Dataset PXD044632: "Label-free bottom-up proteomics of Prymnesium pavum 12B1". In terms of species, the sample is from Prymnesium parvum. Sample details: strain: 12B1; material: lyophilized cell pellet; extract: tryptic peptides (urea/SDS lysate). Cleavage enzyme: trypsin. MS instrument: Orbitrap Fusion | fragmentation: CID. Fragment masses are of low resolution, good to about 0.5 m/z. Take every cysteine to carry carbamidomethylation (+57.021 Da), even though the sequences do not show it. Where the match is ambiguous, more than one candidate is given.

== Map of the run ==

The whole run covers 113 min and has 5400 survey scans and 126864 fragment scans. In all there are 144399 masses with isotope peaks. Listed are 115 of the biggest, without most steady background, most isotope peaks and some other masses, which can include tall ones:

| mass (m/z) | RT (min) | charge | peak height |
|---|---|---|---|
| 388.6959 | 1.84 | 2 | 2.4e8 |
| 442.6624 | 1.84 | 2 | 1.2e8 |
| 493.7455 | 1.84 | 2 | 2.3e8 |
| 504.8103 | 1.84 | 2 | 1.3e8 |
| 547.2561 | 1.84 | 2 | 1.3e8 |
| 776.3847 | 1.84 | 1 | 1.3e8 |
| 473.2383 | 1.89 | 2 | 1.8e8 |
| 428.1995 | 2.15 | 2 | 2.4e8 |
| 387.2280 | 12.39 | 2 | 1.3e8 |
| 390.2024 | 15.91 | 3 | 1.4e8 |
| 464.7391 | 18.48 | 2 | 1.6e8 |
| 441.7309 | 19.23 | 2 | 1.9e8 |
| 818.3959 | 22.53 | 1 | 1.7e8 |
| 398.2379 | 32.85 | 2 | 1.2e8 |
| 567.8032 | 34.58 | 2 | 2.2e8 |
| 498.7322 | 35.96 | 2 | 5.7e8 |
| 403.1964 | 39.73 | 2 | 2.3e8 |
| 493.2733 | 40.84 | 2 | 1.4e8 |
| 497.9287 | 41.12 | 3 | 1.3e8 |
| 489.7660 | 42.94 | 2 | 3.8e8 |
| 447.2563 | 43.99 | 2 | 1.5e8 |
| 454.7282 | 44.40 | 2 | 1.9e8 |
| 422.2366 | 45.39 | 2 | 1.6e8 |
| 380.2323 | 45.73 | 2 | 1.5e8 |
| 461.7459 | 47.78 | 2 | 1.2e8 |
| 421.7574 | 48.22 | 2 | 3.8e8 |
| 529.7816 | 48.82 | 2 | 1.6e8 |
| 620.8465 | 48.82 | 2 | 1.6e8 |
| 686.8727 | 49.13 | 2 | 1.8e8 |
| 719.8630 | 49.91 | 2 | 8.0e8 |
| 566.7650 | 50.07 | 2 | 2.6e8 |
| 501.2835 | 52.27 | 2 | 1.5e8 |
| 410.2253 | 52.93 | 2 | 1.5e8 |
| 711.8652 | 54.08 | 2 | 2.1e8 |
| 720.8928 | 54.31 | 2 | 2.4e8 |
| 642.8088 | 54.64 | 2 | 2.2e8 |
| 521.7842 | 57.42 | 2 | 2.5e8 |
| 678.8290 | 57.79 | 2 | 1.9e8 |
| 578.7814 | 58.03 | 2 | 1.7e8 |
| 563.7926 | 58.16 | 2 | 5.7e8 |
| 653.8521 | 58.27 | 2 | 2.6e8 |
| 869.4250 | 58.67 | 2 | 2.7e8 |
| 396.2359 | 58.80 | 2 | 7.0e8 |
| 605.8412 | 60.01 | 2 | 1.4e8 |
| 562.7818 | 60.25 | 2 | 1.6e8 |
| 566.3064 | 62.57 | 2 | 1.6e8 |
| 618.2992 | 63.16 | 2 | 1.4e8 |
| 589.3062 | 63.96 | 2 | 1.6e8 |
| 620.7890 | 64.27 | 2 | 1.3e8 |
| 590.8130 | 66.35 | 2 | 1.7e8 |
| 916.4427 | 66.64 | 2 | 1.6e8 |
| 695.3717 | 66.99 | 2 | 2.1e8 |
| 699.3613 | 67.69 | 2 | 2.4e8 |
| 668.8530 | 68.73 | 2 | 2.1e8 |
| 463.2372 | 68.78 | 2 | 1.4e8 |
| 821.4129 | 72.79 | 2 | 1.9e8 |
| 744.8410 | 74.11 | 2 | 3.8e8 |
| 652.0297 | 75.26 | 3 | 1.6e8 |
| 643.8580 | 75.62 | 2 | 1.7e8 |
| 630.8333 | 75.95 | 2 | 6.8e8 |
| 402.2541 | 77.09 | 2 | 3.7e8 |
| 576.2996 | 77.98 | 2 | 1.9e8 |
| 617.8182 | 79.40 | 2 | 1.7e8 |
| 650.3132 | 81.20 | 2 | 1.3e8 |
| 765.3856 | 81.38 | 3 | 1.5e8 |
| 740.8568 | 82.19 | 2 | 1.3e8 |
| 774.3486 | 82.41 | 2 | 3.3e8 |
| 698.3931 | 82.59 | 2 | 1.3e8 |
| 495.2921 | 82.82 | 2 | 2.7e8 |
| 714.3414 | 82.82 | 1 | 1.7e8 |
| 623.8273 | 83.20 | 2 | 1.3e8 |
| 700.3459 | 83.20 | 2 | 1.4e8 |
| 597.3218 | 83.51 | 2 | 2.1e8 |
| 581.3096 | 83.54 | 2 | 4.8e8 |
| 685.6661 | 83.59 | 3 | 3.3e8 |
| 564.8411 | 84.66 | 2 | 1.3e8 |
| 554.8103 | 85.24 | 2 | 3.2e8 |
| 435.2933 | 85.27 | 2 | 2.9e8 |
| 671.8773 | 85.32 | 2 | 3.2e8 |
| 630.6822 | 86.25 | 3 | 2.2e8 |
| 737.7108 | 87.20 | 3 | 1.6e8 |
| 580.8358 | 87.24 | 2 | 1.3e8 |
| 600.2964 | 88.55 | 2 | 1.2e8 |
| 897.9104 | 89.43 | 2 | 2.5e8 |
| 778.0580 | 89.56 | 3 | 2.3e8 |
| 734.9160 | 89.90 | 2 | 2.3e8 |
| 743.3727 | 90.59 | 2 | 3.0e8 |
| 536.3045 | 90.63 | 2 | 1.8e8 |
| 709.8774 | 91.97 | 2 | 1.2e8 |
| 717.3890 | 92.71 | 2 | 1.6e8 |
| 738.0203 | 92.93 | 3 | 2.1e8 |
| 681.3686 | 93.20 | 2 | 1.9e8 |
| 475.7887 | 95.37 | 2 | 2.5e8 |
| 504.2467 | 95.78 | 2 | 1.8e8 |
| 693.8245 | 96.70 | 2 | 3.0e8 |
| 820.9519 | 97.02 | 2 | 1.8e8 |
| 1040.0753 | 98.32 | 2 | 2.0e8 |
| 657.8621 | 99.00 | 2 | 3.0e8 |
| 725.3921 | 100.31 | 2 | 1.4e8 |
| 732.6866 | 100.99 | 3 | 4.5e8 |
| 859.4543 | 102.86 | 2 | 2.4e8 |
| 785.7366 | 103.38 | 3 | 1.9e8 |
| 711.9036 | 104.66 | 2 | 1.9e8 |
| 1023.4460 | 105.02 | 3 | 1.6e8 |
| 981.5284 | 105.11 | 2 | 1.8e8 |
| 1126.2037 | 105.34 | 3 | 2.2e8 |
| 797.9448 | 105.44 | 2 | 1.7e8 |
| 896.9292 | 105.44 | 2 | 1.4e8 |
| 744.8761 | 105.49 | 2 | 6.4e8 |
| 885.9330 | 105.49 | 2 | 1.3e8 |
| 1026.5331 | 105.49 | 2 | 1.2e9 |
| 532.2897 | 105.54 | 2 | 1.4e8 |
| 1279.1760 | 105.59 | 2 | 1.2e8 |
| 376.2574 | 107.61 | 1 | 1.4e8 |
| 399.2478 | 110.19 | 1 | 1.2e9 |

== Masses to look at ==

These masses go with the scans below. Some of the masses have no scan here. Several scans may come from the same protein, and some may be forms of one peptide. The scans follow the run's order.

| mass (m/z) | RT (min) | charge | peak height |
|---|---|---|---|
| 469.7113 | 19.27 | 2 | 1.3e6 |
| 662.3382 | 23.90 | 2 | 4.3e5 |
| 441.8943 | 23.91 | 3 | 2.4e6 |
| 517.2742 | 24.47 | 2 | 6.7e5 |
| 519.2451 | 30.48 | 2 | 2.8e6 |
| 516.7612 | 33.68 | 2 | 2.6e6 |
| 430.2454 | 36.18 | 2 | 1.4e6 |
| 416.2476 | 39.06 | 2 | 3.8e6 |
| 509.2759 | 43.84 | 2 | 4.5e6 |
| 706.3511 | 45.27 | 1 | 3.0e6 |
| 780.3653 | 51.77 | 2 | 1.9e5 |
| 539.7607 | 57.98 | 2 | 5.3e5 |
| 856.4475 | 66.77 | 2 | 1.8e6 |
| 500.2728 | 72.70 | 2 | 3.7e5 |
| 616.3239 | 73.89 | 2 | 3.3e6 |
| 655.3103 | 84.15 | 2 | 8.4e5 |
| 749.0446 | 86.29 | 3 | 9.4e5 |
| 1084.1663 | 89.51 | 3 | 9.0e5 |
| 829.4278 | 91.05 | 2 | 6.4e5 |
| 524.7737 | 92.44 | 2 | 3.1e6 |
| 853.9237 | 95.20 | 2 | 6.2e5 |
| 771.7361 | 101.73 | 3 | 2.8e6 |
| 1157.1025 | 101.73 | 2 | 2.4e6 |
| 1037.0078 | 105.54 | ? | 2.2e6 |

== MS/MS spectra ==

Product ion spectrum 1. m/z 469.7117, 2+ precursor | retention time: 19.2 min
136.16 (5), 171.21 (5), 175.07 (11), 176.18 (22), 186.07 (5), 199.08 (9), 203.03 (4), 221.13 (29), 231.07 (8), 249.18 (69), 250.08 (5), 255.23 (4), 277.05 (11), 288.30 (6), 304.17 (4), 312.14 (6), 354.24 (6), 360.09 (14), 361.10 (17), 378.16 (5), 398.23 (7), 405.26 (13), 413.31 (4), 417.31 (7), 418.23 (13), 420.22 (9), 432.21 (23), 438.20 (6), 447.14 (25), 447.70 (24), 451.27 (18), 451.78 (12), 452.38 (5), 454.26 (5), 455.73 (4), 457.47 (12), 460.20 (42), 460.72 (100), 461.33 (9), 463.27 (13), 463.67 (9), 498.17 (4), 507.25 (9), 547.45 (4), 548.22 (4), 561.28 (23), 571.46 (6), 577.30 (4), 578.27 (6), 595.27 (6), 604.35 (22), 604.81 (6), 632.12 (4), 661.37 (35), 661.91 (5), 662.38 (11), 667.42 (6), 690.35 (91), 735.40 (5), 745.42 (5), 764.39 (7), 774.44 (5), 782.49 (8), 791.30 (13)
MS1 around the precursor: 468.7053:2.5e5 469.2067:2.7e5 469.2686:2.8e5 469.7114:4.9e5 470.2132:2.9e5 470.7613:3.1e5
Ion assignments: 460.72 is parent-H2O++ | 690.35 is y6 | 249.18 is b2 | 221.13 is a2 | 432.21 is y4 | 561.28 is y5 | 361.10 is y3 | 360.09 is b3-H2O | 791.30 is y7 | 175.07 is y1 | 507.25 is b4 | 231.07 is b2-H2O | 764.39 is b7 | 578.27 is b5 | 378.16 is b3 | 304.17 is y2
Top candidate: FTEEAGER (99%)

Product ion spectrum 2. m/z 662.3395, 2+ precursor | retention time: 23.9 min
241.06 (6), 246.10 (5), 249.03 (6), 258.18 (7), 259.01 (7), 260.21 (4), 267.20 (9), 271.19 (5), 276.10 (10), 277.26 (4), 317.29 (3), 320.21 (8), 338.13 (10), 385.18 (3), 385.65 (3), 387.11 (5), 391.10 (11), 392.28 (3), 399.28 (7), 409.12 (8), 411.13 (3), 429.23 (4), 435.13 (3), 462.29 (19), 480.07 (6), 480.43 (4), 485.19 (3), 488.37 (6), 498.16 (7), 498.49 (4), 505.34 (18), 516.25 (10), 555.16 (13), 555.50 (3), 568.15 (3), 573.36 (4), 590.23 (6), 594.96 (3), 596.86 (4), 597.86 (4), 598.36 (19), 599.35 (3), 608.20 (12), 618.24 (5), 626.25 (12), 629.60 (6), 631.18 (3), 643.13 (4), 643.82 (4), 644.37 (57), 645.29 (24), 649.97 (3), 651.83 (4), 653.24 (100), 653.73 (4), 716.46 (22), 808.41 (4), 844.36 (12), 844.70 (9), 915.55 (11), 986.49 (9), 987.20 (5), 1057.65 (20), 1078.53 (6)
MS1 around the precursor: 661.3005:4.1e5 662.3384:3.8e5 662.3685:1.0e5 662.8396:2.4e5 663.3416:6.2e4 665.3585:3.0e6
Ion assignments: 653.24 is parent-H2O++ | 716.46 is y7 | 1057.65 is y11 | 462.29 is b5-H2O | 844.36 is y8 | 608.20 is b6 | 391.10 is b4-H2O | 915.55 is y9 | 338.13 is b3 | 516.25 is y5 | 267.20 is b2 | 986.49 is y10 | 320.21 is b3-H2O | 409.12 is b4 | 590.23 is b6-H2O | 249.03 is b2-H2O | 480.07 is b5 | 1078.53 is b11 | 246.10 is y2 | 808.41 is b8 | 317.29 is y3 | 392.28 is b4-H2O isotope
Top candidate: EHAAAQSLQAAAR (99%)

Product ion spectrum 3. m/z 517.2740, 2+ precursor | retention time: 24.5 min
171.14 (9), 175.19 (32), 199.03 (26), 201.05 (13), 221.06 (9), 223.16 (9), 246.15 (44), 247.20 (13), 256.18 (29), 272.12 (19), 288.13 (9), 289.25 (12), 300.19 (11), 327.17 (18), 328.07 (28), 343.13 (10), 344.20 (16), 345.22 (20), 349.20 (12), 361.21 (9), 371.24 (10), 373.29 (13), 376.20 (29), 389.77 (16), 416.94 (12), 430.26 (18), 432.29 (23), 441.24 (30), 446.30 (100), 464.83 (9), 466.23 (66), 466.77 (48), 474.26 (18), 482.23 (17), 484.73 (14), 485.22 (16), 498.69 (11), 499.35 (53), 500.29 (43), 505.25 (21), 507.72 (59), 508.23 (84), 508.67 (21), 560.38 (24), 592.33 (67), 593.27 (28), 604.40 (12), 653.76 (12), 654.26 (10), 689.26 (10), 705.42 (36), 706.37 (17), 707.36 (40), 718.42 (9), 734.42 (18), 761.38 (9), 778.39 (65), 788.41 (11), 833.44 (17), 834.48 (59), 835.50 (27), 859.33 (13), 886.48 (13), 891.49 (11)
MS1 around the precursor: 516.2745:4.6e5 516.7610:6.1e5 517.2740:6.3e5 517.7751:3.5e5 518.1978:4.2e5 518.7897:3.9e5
Ion assignments: 446.30 is y8++ | 508.23 is parent-H2O++ | 778.39 is y7 | 246.15 is y2 | 707.36 is y6 | 175.19 is y1 | 256.18 is b3 | 560.38 is y5 | 432.29 is y4 | 345.22 is y3 | 327.17 is b4 | 474.26 is b5 | 389.77 is y7++ | 788.41 is b8 | 891.49 is y8 | 689.26 is b7 | 761.38 is y7-NH3
Top candidate: AAIAM[Oxidation]QSVAR (99%)

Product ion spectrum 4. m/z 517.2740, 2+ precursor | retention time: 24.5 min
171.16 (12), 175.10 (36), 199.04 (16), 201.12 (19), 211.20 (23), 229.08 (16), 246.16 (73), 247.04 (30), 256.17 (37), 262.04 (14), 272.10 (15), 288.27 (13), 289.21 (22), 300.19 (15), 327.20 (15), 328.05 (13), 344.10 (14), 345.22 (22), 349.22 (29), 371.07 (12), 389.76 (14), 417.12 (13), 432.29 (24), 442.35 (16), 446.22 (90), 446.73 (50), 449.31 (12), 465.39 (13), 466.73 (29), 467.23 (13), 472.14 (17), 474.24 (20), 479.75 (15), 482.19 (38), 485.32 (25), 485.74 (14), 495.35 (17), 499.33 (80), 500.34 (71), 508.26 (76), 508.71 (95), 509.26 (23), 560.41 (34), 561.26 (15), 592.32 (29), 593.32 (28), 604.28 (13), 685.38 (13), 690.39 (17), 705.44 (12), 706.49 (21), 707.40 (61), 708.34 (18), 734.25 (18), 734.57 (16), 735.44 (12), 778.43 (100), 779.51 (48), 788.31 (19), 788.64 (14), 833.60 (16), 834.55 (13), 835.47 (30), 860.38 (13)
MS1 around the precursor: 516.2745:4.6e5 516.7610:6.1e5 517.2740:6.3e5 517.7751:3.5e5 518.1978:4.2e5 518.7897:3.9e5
Same precursor as scan 3 and at about the same time. The peaks in common include scan 3's y2, y3, y4, y5, y6, y7, y7++ and y8++.
Ion assignments: 778.43 is y7 | 446.22 is y8++ | 508.26 is parent-H2O++ | 246.16 is y2 | 707.40 is y6 | 779.51 is y7 isotope | 256.17 is b3 | 175.10 is y1 | 560.41 is y5 | 432.29 is y4 | 345.22 is y3 | 474.24 is b5 | 708.34 is y6 isotope | 327.20 is b4 | 561.26 is y5 isotope | 389.76 is y7++
Top candidate: AAIAM[Oxidation]QSVAR (99%)

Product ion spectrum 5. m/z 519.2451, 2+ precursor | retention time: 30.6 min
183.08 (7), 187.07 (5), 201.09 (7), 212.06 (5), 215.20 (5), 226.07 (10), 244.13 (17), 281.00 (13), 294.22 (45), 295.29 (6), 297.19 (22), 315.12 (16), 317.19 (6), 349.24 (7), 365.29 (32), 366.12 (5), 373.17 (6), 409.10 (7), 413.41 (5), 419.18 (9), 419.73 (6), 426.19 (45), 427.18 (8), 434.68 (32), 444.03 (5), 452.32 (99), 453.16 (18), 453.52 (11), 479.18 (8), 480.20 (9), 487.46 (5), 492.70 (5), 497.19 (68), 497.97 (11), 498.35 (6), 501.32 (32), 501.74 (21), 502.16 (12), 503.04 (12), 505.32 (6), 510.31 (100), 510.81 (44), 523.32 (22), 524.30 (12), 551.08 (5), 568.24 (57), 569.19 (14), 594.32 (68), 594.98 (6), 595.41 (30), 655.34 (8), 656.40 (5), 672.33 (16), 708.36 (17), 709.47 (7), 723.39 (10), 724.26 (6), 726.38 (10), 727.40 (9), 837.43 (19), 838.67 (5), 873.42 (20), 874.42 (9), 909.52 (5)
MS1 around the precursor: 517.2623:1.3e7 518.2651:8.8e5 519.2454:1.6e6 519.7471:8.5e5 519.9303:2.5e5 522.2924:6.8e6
Ion assignments: 510.31 is parent-H2O++ | 452.32 is y4 | 497.19 is b5-H2O | 594.32 is y6 | 568.24 is b6-H2O | 426.19 is b4-H2O | 294.22 is y2 | 365.29 is y3 | 297.19 is b3-H2O | 523.32 is y5 | 873.42 is b9-H2O | 837.43 is y8 | 453.16 is y4 isotope | 315.12 is b3 | 569.19 is b6-H2O isotope | 723.39 is y7 | 726.38 is b8-H2O | 419.18 is y8++ | 655.34 is b7-H2O | 201.09 is b2 | 183.08 is b2-H2O | 724.26 is y7 isotope | 505.32 is y5-H2O | 366.12 is y3 isotope
Top candidate: EANEAASAFK (99%)

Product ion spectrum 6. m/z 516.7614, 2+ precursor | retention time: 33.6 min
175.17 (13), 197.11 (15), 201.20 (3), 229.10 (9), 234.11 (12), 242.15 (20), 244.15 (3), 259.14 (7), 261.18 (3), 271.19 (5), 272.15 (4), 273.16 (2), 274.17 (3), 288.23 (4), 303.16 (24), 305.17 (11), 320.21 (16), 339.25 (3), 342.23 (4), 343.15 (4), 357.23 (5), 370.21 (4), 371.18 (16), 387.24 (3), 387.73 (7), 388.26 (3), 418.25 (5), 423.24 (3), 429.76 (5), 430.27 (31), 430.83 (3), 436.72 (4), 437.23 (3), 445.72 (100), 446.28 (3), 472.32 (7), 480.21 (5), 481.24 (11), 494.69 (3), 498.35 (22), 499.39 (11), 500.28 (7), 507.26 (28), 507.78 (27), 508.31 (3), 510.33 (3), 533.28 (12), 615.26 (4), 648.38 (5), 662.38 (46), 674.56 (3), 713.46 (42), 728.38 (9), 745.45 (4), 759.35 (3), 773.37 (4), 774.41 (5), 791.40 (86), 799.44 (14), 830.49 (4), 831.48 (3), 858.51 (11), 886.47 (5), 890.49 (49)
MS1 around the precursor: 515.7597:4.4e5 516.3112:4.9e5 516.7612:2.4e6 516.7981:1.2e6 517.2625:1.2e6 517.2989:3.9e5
Ion assignments: 445.72 is y8++ | 791.40 is y7 | 890.49 is y8 | 662.38 is y6 | 507.78 is parent-H2O++ | 242.15 is b3 | 371.18 is b4 | 799.44 is b8 | 533.28 is y5 | 234.11 is y2 | 305.17 is y3 | 481.24 is y9++ | 728.38 is b7 | 500.28 is b5 | 886.47 is b9 | 774.41 is y7-NH3 | 418.25 is y4 | 615.26 is b6 | 288.23 is y3-NH3 | 773.37 is y7-H2O
Top candidate: AAVEEDLASK (99%)

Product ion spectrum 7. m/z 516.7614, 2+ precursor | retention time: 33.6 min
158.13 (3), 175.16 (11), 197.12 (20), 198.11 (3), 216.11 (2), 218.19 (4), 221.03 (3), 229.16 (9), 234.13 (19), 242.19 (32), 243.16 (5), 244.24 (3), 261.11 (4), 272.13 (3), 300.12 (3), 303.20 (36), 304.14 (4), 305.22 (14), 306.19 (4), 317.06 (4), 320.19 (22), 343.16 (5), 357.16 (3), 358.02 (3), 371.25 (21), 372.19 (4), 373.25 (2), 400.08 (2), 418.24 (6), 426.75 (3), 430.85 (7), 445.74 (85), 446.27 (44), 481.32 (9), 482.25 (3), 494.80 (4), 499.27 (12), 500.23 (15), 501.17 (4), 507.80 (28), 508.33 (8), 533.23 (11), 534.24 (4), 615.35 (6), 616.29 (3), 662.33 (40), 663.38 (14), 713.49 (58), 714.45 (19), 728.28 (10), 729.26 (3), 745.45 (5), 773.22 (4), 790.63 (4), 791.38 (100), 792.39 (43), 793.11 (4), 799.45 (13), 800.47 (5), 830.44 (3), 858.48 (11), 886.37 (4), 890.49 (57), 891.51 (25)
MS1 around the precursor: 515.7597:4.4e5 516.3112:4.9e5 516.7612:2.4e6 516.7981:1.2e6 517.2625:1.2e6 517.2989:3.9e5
Same precursor as scan 6 and at about the same time. Recurring here: scan 6's y3, y4, y5, y6, y7, y8, y8++ and y9++.
Ion assignments: 791.38 is y7 | 445.74 is y8++ | 890.49 is y8 | 792.39 is y7 isotope | 662.33 is y6 | 242.19 is b3 | 507.80 is parent-H2O++ | 891.51 is y8 isotope | 371.25 is b4 | 234.13 is y2 | 500.23 is b5 | 305.22 is y3 | 663.38 is y6 isotope | 799.45 is b8 | 533.23 is y5 | 728.28 is b7 | 481.32 is y9++ | 615.35 is b6 | 418.24 is y4 | 800.47 is b8 isotope | 343.16 is a4 | 501.17 is b5 isotope | 886.37 is b9 | 534.24 is y5 isotope | 372.19 is b4 isotope | 616.29 is b6 isotope | 729.26 is b7 isotope | 216.11 is y2-H2O
Top candidate: AAVEEDLASK (99%)

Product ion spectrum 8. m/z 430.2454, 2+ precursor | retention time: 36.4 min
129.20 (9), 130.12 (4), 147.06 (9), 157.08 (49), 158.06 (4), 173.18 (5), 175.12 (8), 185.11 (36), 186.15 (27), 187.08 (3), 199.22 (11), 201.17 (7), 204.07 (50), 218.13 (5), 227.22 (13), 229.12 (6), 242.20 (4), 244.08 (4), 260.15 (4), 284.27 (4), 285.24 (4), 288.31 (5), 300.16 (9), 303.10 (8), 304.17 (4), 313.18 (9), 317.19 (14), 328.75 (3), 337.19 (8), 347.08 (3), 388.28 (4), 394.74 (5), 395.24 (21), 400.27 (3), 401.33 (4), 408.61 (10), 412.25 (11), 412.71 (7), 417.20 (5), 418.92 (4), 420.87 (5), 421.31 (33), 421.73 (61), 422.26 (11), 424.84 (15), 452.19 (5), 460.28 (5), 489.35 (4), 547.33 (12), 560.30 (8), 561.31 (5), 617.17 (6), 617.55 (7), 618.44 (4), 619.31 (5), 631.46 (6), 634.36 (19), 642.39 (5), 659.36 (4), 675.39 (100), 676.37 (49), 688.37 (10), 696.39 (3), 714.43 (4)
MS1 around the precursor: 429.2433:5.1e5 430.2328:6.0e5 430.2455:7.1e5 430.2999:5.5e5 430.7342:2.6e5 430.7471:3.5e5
Ion assignments: 675.39 is y7 | 676.37 is y7 isotope | 157.08 is a2 | 185.11 is b2 | 421.31 is parent-H2O++ | 547.33 is y5 | 313.18 is b4 | 147.06 is y1 | 201.17 is y2-NH3 | 394.74 is y8++ | 642.39 is b7 | 218.13 is y2 | 460.28 is y4 | 242.20 is b3 | 400.27 is b5
Top candidate: ALGASLEAK (99%)

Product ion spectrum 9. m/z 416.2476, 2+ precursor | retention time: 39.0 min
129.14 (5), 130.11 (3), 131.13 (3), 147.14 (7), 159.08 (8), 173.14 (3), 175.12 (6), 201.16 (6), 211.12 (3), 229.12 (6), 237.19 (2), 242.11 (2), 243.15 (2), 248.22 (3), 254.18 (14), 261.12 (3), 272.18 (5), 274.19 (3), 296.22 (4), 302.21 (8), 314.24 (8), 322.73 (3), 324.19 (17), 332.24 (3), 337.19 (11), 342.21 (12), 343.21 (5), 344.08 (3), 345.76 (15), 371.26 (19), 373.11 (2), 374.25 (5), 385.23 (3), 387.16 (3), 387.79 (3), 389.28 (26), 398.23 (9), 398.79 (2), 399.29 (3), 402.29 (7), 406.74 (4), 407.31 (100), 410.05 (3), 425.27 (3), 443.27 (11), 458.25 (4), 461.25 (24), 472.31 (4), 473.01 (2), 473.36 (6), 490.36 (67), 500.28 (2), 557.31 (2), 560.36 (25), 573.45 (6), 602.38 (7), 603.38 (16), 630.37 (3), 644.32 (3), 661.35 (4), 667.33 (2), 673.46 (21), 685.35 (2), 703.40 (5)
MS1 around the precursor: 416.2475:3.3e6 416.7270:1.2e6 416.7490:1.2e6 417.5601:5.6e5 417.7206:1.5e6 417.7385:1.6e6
Ion assignments: 407.31 is parent-H2O++ | 560.36 is y5 | 461.25 is y4 | 673.46 is y6 | 371.26 is b4 | 254.18 is b3-H2O | 337.19 is y6++ | 443.27 is y4-H2O | 159.08 is b2 | 147.14 is y1 | 374.25 is y3 | 272.18 is b3 | 129.14 is y1-H2O | 458.25 is b5 | 131.13 is a2 | 261.12 is y2 | 685.35 is b7 | 667.33 is b7-H2O
Top candidate: GTLVSINK (99%)

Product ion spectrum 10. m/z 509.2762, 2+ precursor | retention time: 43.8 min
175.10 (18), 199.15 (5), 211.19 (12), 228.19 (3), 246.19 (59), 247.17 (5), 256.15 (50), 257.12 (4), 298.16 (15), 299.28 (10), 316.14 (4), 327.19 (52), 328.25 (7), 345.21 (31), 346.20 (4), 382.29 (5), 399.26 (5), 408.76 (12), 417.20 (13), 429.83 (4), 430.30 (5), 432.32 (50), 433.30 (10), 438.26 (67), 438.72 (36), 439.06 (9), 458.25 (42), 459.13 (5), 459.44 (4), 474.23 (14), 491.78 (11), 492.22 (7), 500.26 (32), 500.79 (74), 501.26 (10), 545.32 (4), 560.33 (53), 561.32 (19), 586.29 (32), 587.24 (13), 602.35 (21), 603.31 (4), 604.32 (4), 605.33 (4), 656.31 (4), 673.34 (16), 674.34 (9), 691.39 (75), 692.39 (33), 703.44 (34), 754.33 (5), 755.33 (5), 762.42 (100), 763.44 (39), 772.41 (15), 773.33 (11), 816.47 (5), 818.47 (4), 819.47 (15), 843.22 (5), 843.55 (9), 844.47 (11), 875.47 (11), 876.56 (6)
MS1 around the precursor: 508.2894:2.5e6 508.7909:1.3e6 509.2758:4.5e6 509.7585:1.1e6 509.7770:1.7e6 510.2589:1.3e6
Compared with scan 3, the neutral mass is about 16.00 Da lighter. The peaks in common include scan 3's b3, b4, y1, y2, y3, y4 and y5. Moved by the same mass: scan 3's b5 to 458.25, b7 to 673.34, b8 to 772.41, y6 to 691.39, y7 to 762.42.
Ion assignments: 762.42 is y7 | 691.39 is y6 | 438.26 is y8++ | 246.19 is y2 | 560.33 is y5 | 327.19 is b4 | 256.15 is b3 | 432.32 is y4 | 458.25 is b5 | 763.44 is y7 isotope | 692.39 is y6 isotope | 500.26 is parent-H2O++ | 586.29 is b6 | 345.21 is y3 | 561.32 is y5 isotope | 175.10 is y1 | 673.34 is b7 | 772.41 is b8 | 474.23 is y9++ | 587.24 is b6 isotope | 875.47 is y8 | 433.30 is y4 isotope | 843.55 is b9 | 876.56 is y8 isotope | 459.13 is b5 isotope | 754.33 is b8-H2O | 430.30 is a5 | 656.31 is b7-NH3
Top candidate: AAIAMQSVAR (99%)

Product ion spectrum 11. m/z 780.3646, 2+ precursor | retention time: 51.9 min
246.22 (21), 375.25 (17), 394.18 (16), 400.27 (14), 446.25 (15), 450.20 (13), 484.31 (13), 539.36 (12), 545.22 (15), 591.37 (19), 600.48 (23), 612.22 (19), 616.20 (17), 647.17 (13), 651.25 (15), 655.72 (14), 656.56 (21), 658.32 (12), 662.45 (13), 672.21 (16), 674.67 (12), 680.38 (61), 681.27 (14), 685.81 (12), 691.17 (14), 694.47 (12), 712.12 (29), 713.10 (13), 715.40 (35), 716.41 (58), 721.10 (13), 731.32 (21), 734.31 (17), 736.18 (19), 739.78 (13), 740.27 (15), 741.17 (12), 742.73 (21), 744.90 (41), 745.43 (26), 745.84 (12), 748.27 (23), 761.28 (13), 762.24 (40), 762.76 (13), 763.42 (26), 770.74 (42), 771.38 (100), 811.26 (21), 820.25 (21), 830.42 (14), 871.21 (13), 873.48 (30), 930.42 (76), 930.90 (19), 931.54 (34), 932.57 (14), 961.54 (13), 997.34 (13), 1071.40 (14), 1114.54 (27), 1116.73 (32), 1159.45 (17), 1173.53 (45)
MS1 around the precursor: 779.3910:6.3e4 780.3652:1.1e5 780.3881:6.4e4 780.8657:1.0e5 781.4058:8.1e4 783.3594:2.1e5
Ion assignments: 771.38 is parent-H2O++ | 930.42 is y10 | 680.38 is y15++ | 1173.53 is y13 | 744.90 is y16++ | 1116.73 is y12 | 873.48 is y9 | 1114.54 is b13 | 745.43 is y7 | 246.22 is y2 | 612.22 is b7-H2O | 375.25 is y3 | 446.25 is y4 | 545.22 is y5 | 997.34 is b12-H2O | 658.32 is y6
Top candidate: AEGEGGEGGASLVAEAR (99%)

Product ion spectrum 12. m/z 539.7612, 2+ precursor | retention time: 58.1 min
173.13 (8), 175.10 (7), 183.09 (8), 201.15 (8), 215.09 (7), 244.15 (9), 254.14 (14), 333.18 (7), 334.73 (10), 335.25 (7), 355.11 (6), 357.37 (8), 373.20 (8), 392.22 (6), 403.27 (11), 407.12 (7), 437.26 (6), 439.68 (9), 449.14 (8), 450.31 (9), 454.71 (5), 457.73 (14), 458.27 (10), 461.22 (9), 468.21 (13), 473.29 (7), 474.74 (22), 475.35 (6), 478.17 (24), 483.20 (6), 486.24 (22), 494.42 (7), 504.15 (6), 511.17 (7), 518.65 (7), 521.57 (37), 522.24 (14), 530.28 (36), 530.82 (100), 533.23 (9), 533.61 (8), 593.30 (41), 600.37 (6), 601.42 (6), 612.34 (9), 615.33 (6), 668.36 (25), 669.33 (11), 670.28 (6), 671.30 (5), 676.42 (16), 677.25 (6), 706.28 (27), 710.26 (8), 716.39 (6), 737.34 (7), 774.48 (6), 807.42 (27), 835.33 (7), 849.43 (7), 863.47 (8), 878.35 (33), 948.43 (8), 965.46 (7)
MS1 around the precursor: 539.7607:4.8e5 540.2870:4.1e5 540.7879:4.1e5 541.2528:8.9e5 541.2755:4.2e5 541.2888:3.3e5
Ion assignments: 530.82 is parent-H2O++ | 593.30 is y5 | 878.35 is y8 | 807.42 is y7 | 706.28 is y6 | 478.17 is y4 | 486.24 is b5 | 254.14 is b3-H2O | 468.21 is b5-H2O | 458.27 is a5 | 439.68 is y8++ | 461.22 is y4-NH3 | 244.15 is a3 | 183.09 is b2-H2O | 201.15 is b2 | 948.43 is y9-NH3 | 173.13 is a2 | 373.20 is b4 | 965.46 is y9 | 175.10 is y1 | 215.09 is y2-NH3 | 483.20 is y9++ | 716.39 is b7 | 355.11 is b4-H2O
Top candidate: LSATLDDMGR (99%)

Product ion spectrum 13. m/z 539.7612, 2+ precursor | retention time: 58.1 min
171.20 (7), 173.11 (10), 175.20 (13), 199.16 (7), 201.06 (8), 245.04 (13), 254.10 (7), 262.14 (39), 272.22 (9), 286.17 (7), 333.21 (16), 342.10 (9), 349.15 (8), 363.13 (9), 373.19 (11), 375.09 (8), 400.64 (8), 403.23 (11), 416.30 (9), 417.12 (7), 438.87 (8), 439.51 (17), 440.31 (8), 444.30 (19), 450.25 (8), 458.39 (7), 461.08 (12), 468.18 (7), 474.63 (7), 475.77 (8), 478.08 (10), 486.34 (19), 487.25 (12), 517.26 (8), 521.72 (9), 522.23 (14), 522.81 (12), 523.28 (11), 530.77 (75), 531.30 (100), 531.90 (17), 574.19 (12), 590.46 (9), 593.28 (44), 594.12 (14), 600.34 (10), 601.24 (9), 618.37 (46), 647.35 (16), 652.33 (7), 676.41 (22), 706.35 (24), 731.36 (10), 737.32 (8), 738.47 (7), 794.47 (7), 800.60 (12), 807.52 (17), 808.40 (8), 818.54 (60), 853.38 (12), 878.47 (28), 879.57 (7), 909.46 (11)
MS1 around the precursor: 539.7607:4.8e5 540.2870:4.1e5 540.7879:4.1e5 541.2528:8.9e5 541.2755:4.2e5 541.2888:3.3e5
The same precursor as scan 12 and at about the same time. Recurring here: scan 12's b2, b4, b5, y1, y5, y6, y7 and y8.
Ion assignments: 530.77 is parent-H2O++ | 593.28 is y5 | 878.47 is y8 | 706.35 is y6 | 486.34 is b5 | 807.52 is y7 | 594.12 is y5 isotope | 175.20 is y1 | 373.19 is b4 | 173.11 is a2 | 272.22 is b3 | 363.13 is y3 | 808.40 is y7 isotope | 201.06 is b2 | 458.39 is a5 | 254.10 is b3-H2O | 879.57 is y8 isotope
Top candidate: LSATLDDMGR (99%)

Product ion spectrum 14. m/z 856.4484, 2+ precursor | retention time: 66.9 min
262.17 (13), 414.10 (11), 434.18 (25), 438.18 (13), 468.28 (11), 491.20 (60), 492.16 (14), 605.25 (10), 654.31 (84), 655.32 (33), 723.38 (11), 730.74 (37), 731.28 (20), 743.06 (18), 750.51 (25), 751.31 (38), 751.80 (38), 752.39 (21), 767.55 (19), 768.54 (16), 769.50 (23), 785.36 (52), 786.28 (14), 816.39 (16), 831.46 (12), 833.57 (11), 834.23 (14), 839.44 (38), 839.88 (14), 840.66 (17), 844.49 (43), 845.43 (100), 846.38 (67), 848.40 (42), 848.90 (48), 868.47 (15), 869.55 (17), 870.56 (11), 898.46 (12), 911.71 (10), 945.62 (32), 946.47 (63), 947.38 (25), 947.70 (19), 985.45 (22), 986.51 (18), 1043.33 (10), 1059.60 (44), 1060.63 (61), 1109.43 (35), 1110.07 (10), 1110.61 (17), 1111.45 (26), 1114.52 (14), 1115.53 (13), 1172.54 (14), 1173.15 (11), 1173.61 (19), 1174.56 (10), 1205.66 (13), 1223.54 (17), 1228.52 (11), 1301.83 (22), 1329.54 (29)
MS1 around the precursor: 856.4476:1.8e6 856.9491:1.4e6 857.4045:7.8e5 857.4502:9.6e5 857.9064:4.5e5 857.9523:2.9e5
Ion assignments: 654.31 is b6 | 491.20 is y5 | 844.49 is y10 | 848.40 is parent-NH3++ | 655.32 is b6 isotope | 945.62 is y11 | 434.18 is y4 | 767.55 is b7 | 868.47 is b8 | 492.16 is y5 isotope | 605.25 is y7
Top candidate: GNQIQILTPAAGGGEGTK (90%)

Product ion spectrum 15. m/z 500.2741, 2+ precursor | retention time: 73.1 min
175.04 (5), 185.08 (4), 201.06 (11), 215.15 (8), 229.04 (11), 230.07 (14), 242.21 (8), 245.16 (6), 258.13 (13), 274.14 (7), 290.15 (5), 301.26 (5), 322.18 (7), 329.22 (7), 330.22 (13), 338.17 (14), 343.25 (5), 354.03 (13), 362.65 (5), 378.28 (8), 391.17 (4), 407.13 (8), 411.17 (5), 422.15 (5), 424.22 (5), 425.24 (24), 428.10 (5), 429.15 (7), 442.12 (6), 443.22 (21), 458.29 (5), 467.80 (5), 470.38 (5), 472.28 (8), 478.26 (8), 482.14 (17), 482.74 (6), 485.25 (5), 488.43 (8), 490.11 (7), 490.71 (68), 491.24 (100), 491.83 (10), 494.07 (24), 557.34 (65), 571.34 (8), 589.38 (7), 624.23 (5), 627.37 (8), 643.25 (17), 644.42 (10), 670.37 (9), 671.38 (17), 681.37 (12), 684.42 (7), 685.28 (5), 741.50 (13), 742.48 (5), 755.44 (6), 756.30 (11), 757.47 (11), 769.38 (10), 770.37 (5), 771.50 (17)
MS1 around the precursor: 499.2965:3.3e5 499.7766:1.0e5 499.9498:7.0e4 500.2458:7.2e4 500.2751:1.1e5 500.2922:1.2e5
Ion assignments: 491.24 is parent-H2O++ | 557.34 is y5 | 425.24 is b4-H2O | 443.22 is b4 | 771.50 is y7 | 330.22 is b3 | 229.04 is b2 | 201.06 is a2 | 670.37 is y6 | 274.14 is y2 | 175.04 is y1
Top candidate: DLTLPADVR (70%)

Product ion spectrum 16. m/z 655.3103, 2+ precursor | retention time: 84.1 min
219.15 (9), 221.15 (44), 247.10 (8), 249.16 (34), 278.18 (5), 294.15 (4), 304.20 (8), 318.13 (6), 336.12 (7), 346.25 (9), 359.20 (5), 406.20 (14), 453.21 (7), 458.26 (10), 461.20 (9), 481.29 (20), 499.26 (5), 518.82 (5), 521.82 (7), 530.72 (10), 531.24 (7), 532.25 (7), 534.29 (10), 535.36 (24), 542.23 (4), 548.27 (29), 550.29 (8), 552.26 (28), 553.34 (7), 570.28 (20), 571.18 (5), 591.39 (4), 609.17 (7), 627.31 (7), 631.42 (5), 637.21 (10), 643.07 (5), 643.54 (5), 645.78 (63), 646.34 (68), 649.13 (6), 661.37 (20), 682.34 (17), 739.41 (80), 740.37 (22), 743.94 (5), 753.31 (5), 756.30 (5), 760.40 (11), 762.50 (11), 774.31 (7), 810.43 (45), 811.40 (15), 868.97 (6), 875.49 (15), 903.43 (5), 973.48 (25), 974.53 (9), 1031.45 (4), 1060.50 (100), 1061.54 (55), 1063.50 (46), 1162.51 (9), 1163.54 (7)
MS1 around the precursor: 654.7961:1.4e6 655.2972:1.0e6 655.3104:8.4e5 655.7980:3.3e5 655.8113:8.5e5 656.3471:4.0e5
Ion assignments: 646.34 is parent-H2O++ | 1063.50 is y10 | 548.27 is y5 | 661.37 is y6 | 875.49 is y8 | 760.40 is y7 | 762.50 is b7 | 1162.51 is y11 | 461.20 is y4 | 346.25 is y3 | 219.15 is a2 | 247.10 is b2 | 550.29 is b5 | 304.20 is b3 | 531.24 is y5-NH3 | 1163.54 is y11 isotope | 631.42 is b6-H2O
Top candidate: FVGMDVLSDGNR (99%)

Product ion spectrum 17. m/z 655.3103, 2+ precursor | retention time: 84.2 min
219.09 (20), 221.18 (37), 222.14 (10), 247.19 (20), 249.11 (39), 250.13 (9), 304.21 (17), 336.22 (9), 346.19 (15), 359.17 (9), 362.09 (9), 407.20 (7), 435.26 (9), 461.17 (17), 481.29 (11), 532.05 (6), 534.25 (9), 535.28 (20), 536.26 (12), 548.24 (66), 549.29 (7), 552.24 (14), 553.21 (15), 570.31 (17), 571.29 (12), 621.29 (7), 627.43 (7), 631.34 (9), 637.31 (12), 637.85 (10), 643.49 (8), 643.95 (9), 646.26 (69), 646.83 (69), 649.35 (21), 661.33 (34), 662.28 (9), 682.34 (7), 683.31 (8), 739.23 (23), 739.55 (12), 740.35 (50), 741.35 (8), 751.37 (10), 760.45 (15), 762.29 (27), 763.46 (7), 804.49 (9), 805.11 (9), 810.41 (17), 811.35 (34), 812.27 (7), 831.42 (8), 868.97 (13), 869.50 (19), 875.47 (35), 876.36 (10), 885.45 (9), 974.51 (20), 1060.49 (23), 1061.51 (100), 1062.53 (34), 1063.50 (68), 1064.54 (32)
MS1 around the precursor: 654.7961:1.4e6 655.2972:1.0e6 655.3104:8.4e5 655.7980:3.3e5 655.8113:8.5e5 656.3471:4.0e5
Same precursor as scan 16 and at about the same time. Shared peaks include scan 16's b7, y3, y4, y5, y6, y7, y8 and y10.
Ion assignments: 646.26 is parent-H2O++ | 1063.50 is y10 | 548.24 is y5 | 875.47 is y8 | 661.33 is y6 | 1064.54 is y10 isotope | 762.29 is b7 | 649.35 is b6 | 219.09 is a2 | 247.19 is b2 | 304.21 is b3 | 461.17 is y4 | 760.45 is y7 | 346.19 is y3 | 876.36 is y8 isotope | 435.26 is b4 | 662.28 is y6 isotope | 631.34 is b6-H2O | 831.42 is b8-H2O | 763.46 is b7 isotope | 549.29 is y5 isotope | 621.29 is a6 | 407.20 is a4
Top candidate: FVGMDVLSDGNR (99%)

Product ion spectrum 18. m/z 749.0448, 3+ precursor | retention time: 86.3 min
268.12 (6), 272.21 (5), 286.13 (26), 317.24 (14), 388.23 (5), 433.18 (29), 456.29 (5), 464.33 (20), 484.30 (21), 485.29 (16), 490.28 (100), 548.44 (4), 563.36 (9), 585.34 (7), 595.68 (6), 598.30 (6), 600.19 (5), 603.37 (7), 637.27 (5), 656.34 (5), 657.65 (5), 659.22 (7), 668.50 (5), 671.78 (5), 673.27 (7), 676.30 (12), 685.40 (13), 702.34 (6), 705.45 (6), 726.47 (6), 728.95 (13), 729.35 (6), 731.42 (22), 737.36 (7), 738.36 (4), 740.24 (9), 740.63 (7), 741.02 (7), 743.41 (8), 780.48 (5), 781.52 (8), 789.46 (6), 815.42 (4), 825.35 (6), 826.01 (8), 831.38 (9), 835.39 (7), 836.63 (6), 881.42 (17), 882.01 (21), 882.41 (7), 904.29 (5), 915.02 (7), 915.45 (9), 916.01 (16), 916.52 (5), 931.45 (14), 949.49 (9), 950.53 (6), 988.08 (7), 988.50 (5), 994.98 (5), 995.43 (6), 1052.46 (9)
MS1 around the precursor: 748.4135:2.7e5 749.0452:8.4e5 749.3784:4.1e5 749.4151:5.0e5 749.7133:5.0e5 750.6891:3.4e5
Ion assignments: 484.30 is b5 | 881.42 is y15++ | 931.45 is y16++ | 728.95 is b13++ | 676.30 is y6 | 831.38 is y14++ | 1052.46 is y18++ | 743.41 is parent-H2O+++ | 781.52 is b8-H2O | 585.34 is b6 | 789.46 is y7 | 272.21 is b3 | 904.29 is y8 | 780.48 is y13++
Top candidate: AAELVTTLEERQDLDDSIAR (99%)

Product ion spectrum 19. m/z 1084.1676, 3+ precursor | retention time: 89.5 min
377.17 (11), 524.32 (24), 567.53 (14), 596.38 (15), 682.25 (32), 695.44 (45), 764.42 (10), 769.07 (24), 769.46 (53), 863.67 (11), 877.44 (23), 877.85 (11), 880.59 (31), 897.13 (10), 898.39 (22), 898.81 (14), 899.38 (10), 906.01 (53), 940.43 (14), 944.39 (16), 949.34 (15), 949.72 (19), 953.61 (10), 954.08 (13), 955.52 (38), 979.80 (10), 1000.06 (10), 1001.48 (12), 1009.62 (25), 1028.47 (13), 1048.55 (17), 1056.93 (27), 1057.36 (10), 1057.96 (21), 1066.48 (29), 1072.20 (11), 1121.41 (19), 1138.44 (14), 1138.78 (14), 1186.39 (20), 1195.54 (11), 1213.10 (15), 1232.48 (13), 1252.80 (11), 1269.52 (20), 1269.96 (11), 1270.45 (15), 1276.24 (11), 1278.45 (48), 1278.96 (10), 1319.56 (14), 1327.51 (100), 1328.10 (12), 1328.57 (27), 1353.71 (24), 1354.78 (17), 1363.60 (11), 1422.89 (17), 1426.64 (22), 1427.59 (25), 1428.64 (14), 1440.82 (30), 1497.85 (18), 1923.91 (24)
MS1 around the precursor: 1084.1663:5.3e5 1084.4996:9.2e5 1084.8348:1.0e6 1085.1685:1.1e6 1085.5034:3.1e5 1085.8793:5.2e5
Ion assignments: 1327.51 is y12 | 906.01 is y17++ | 769.46 is y7 | 1278.45 is y25++ | 695.44 is b7 | 955.52 is y9 | 682.25 is y6 | 880.59 is b9 | 1440.82 is b15 | 1066.48 is y10-H2O | 1056.93 is y21++ | 1009.62 is b10 | 1427.59 is y28++ | 1923.91 is b20 | 524.32 is y4 | 1353.71 is b14 | 877.44 is y16++ | 898.39 is y8 | 1426.64 is y13 | 1269.52 is y25-H2O++ | 1186.39 is y23++ | 949.72 is y18++ | 1121.41 is y22++ | 1497.85 is b16 | 1354.78 is b14 isotope | 596.38 is b6 | 1138.78 is b11 | 940.43 is y18-H2O++ | 1028.47 is y20++ | 1328.10 is y26++ | 1276.24 is b26-H2O++ | 377.17 is y3 | 1252.80 is b13 | 1363.60 is y27++ | 1195.54 is y11-H2O or b12 | 953.61 is b20-H2O++ | 1000.06 is y19++ | 764.42 is y14++ | 897.13 is y17-H2O++
Top candidate: AVLLQAVNAEEGGTSGPETVNEEGESGTFSDR (99%)

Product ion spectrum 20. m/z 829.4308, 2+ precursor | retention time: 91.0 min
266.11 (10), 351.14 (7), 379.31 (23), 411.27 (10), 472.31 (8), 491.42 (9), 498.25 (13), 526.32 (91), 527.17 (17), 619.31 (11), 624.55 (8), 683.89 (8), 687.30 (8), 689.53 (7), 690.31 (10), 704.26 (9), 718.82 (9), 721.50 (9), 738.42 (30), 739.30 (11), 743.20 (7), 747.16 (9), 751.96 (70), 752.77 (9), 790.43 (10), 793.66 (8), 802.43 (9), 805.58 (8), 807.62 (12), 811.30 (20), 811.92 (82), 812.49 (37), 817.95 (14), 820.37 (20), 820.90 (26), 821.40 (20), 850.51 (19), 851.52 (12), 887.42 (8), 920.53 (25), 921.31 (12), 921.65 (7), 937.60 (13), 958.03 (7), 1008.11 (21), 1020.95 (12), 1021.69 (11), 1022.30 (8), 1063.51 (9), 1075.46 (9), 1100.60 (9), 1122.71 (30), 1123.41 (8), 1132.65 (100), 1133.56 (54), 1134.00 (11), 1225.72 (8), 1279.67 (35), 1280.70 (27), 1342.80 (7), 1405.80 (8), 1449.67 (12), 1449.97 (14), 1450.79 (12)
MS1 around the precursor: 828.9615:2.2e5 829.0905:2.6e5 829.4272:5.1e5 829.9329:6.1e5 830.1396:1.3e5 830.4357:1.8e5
Ion assignments: 1132.65 is y10 | 526.32 is b5 | 1133.56 is y10 isotope | 1279.67 is y11 | 738.42 is b7 | 1280.70 is y11 isotope | 920.53 is y8 | 379.31 is b4 | 820.37 is parent-H2O++ | 527.17 is b5 isotope | 498.25 is a5 | 1449.67 is y13 | 739.30 is b7 isotope | 411.27 is y3 | 266.11 is b3 | 1063.51 is b10 | 624.55 is b12++ | 351.14 is a4
Top candidate: AHGLFPDPEVALTYK (99%)

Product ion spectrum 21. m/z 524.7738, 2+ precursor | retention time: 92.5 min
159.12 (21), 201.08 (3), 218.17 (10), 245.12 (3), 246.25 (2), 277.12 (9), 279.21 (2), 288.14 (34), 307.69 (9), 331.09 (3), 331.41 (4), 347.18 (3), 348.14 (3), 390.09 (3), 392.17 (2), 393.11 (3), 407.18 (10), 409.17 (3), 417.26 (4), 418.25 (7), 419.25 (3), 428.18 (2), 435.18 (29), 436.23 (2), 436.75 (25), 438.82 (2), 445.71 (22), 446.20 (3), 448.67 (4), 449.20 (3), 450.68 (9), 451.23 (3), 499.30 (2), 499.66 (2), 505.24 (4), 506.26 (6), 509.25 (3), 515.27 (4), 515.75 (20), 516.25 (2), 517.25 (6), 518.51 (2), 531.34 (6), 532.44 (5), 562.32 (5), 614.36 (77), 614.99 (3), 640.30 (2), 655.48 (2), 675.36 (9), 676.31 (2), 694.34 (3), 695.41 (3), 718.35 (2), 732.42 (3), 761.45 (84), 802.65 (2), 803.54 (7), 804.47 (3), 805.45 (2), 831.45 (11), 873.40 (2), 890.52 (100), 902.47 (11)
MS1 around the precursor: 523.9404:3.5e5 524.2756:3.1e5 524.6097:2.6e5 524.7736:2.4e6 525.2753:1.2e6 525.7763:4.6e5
Ion assignments: 890.52 is y7 | 761.45 is y6 | 614.36 is y5 | 288.14 is b3 | 435.18 is b4 | 436.75 is y7-H2O++ | 445.71 is y7++ | 515.75 is parent-H2O++ | 831.45 is b7 | 902.47 is b8 | 407.18 is a4 | 218.17 is y2 | 307.69 is y5++ | 517.25 is y4 | 417.26 is b4-H2O | 499.30 is y4-H2O | 436.23 is b4 isotope | 718.35 is b6
Top candidate: SAEFPWLAK (99%)

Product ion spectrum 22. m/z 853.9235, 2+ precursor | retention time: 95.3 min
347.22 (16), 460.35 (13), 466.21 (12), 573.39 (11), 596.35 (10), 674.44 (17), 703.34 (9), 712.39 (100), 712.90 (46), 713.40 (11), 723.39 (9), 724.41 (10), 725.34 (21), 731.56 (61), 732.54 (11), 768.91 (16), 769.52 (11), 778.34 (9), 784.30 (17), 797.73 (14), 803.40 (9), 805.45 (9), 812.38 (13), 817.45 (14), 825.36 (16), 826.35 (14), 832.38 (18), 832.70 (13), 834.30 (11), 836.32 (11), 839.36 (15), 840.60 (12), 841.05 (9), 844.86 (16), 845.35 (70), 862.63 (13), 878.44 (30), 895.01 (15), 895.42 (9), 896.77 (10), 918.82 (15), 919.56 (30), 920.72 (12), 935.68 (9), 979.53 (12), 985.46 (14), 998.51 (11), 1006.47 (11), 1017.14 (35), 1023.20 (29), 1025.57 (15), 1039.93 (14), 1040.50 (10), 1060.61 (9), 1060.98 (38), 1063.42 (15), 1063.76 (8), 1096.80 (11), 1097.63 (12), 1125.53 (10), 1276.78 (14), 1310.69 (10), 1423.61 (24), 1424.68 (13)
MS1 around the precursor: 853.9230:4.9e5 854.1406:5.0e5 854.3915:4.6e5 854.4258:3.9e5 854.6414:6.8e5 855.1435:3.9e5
Ion assignments: 712.39 is y13++ | 845.35 is parent-H2O++ | 1423.61 is y13 | 768.91 is y14++ | 825.36 is y7 | 1025.57 is y9 | 1424.68 is y13 isotope | 466.21 is y4 | 724.41 is y6
Top candidate: LGLPDGESLTEEATFK (99%)

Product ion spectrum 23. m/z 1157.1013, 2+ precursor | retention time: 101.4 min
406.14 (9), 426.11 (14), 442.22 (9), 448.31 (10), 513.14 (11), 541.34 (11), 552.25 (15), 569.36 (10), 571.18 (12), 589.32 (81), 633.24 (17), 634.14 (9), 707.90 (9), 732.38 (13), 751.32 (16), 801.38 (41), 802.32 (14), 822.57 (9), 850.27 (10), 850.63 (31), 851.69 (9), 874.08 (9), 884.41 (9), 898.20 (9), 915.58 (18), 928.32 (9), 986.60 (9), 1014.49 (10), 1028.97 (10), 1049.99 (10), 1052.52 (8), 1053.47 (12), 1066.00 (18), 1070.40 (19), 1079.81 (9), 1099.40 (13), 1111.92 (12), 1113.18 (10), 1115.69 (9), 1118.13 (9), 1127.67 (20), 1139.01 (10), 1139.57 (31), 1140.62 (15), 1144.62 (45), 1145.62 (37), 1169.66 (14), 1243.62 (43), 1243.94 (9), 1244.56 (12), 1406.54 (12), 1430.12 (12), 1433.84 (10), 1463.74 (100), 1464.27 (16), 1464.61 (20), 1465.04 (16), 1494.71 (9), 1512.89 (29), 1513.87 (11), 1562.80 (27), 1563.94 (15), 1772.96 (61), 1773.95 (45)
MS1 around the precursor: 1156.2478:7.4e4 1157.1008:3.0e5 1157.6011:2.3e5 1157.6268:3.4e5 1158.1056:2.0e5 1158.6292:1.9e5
Ion assignments: 1463.74 is y15 | 1772.96 is y18 | 1773.95 is y18 isotope | 1144.62 is y12 | 1243.62 is y13 | 801.38 is y8 | 1145.62 is y12 isotope | 850.63 is b9 | 1512.89 is b16 | 1562.80 is y16 | 1070.40 is b11 or y11-NH3 | 915.58 is y9 | 633.24 is y6 | 751.32 is b8 | 1563.94 is y16 isotope | 802.32 is y8 isotope | 1169.66 is b12 | 732.38 is y15++ | 1406.54 is y14 | 541.34 is b6 | 1513.87 is b16 isotope | 822.57 is a9 | 406.14 is y4 | 634.14 is y6 isotope | 1494.71 is b16-H2O | 986.60 is y10 | 851.69 is b9 isotope | 1052.52 is b11-H2O
Top candidate: VPSGLSPLVGYVGTANPANIDGSK (90%)

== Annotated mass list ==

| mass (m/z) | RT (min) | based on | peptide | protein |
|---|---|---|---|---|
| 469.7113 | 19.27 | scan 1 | FTEEAGER | isoleucine--tRNA ligase (A0AB34JXM8) |
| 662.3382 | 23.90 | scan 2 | EHAAAQSLQAAAR | PH domain-containing protein (A0AB34JLH7) |
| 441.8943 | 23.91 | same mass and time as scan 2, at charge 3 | EHAAAQSLQAAAR | PH domain-containing protein (A0AB34JLH7) |
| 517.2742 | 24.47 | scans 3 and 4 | AAIAM[Oxidation]QSVAR | PH domain-containing protein (A0AB34JLH7) |
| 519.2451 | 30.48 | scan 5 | EANEAASAFK | PH domain-containing protein (A0AB34JLH7) |
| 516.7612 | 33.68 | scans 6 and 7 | AAVEEDLASK | PH domain-containing protein (A0AB34JLH7) |
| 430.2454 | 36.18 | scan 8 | ALGASLEAK | isoleucine--tRNA ligase (A0AB34JXM8) |
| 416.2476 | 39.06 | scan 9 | GTLVSINK | PH domain-containing protein (A0AB34JLH7) |
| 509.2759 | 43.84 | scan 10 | AAIAMQSVAR | PH domain-containing protein (A0AB34JLH7) |
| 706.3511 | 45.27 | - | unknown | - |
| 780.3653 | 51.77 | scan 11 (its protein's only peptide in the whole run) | AEGEGGEGGASLVAEAR | Uncharacterized protein (A0AB34J312) (rests on one peptide) |
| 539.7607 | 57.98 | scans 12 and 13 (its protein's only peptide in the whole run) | LSATLDDMGR | Digalactosyldiacylglycerol synthase (A0AB34IKR9) (rests on one peptide) |
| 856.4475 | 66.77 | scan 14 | GNQIQILTPAAGGGEGTK | PH domain-containing protein (A0AB34JLH7) |
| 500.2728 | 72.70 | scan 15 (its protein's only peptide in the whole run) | DLTLPADVR (uncertain) | Protein kinase domain-containing protein (A0AB34KBY7), if the peptide is right (rests on one peptide) |
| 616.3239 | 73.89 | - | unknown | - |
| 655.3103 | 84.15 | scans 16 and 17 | FVGMDVLSDGNR | isoleucine--tRNA ligase (A0AB34JXM8) |
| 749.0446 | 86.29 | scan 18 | AAELVTTLEERQDLDDSIAR | PH domain-containing protein (A0AB34JLH7) |
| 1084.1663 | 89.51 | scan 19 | AVLLQAVNAEEGGTSGPETVNEEGESGTFSDR | PH domain-containing protein (A0AB34JLH7) |
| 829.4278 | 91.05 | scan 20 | AHGLFPDPEVALTYK | Chlorophyll a-b binding protein, chloroplastic (A0AB34JRV6) |
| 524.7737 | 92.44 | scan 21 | SAEFPWLAK | Chlorophyll a-b binding protein, chloroplastic (A0AB34JRV6) |
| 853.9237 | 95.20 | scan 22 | LGLPDGESLTEEATFK | isoleucine--tRNA ligase (A0AB34JXM8) |
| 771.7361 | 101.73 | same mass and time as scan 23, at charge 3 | VPSGLSPLVGYVGTANPANIDGSK | PsbP C-terminal domain-containing protein (A0AB34IZ79) |
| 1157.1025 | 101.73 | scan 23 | VPSGLSPLVGYVGTANPANIDGSK | PsbP C-terminal domain-containing protein (A0AB34IZ79) |
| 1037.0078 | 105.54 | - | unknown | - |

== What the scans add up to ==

- Scans 1, 8, 16, 17 and 22: 4 peptides of isoleucine--tRNA ligase (AB1Y20_015614, A0AB34JXM8). These scans cover residues 324-339, 406-425 and 882-890 of its 1009 residues.
- Scans 2, 3, 4, 5, 6, 7, 9, 10, 14, 18 and 19: 8 peptides of PH domain-containing protein (AB1Y20_021745, A0AB34JLH7). These scans cover residues 79-104, 120-151, 336-348, 369-378, 442-451, 460-469 and 723-742 of its 789 residues.
- Scans 20 and 21: 2 peptides of Chlorophyll a-b binding protein, chloroplastic (AB1Y20_019257, A0AB34JRV6). These scans cover residues 44-52 and 84-98 of its 212 residues.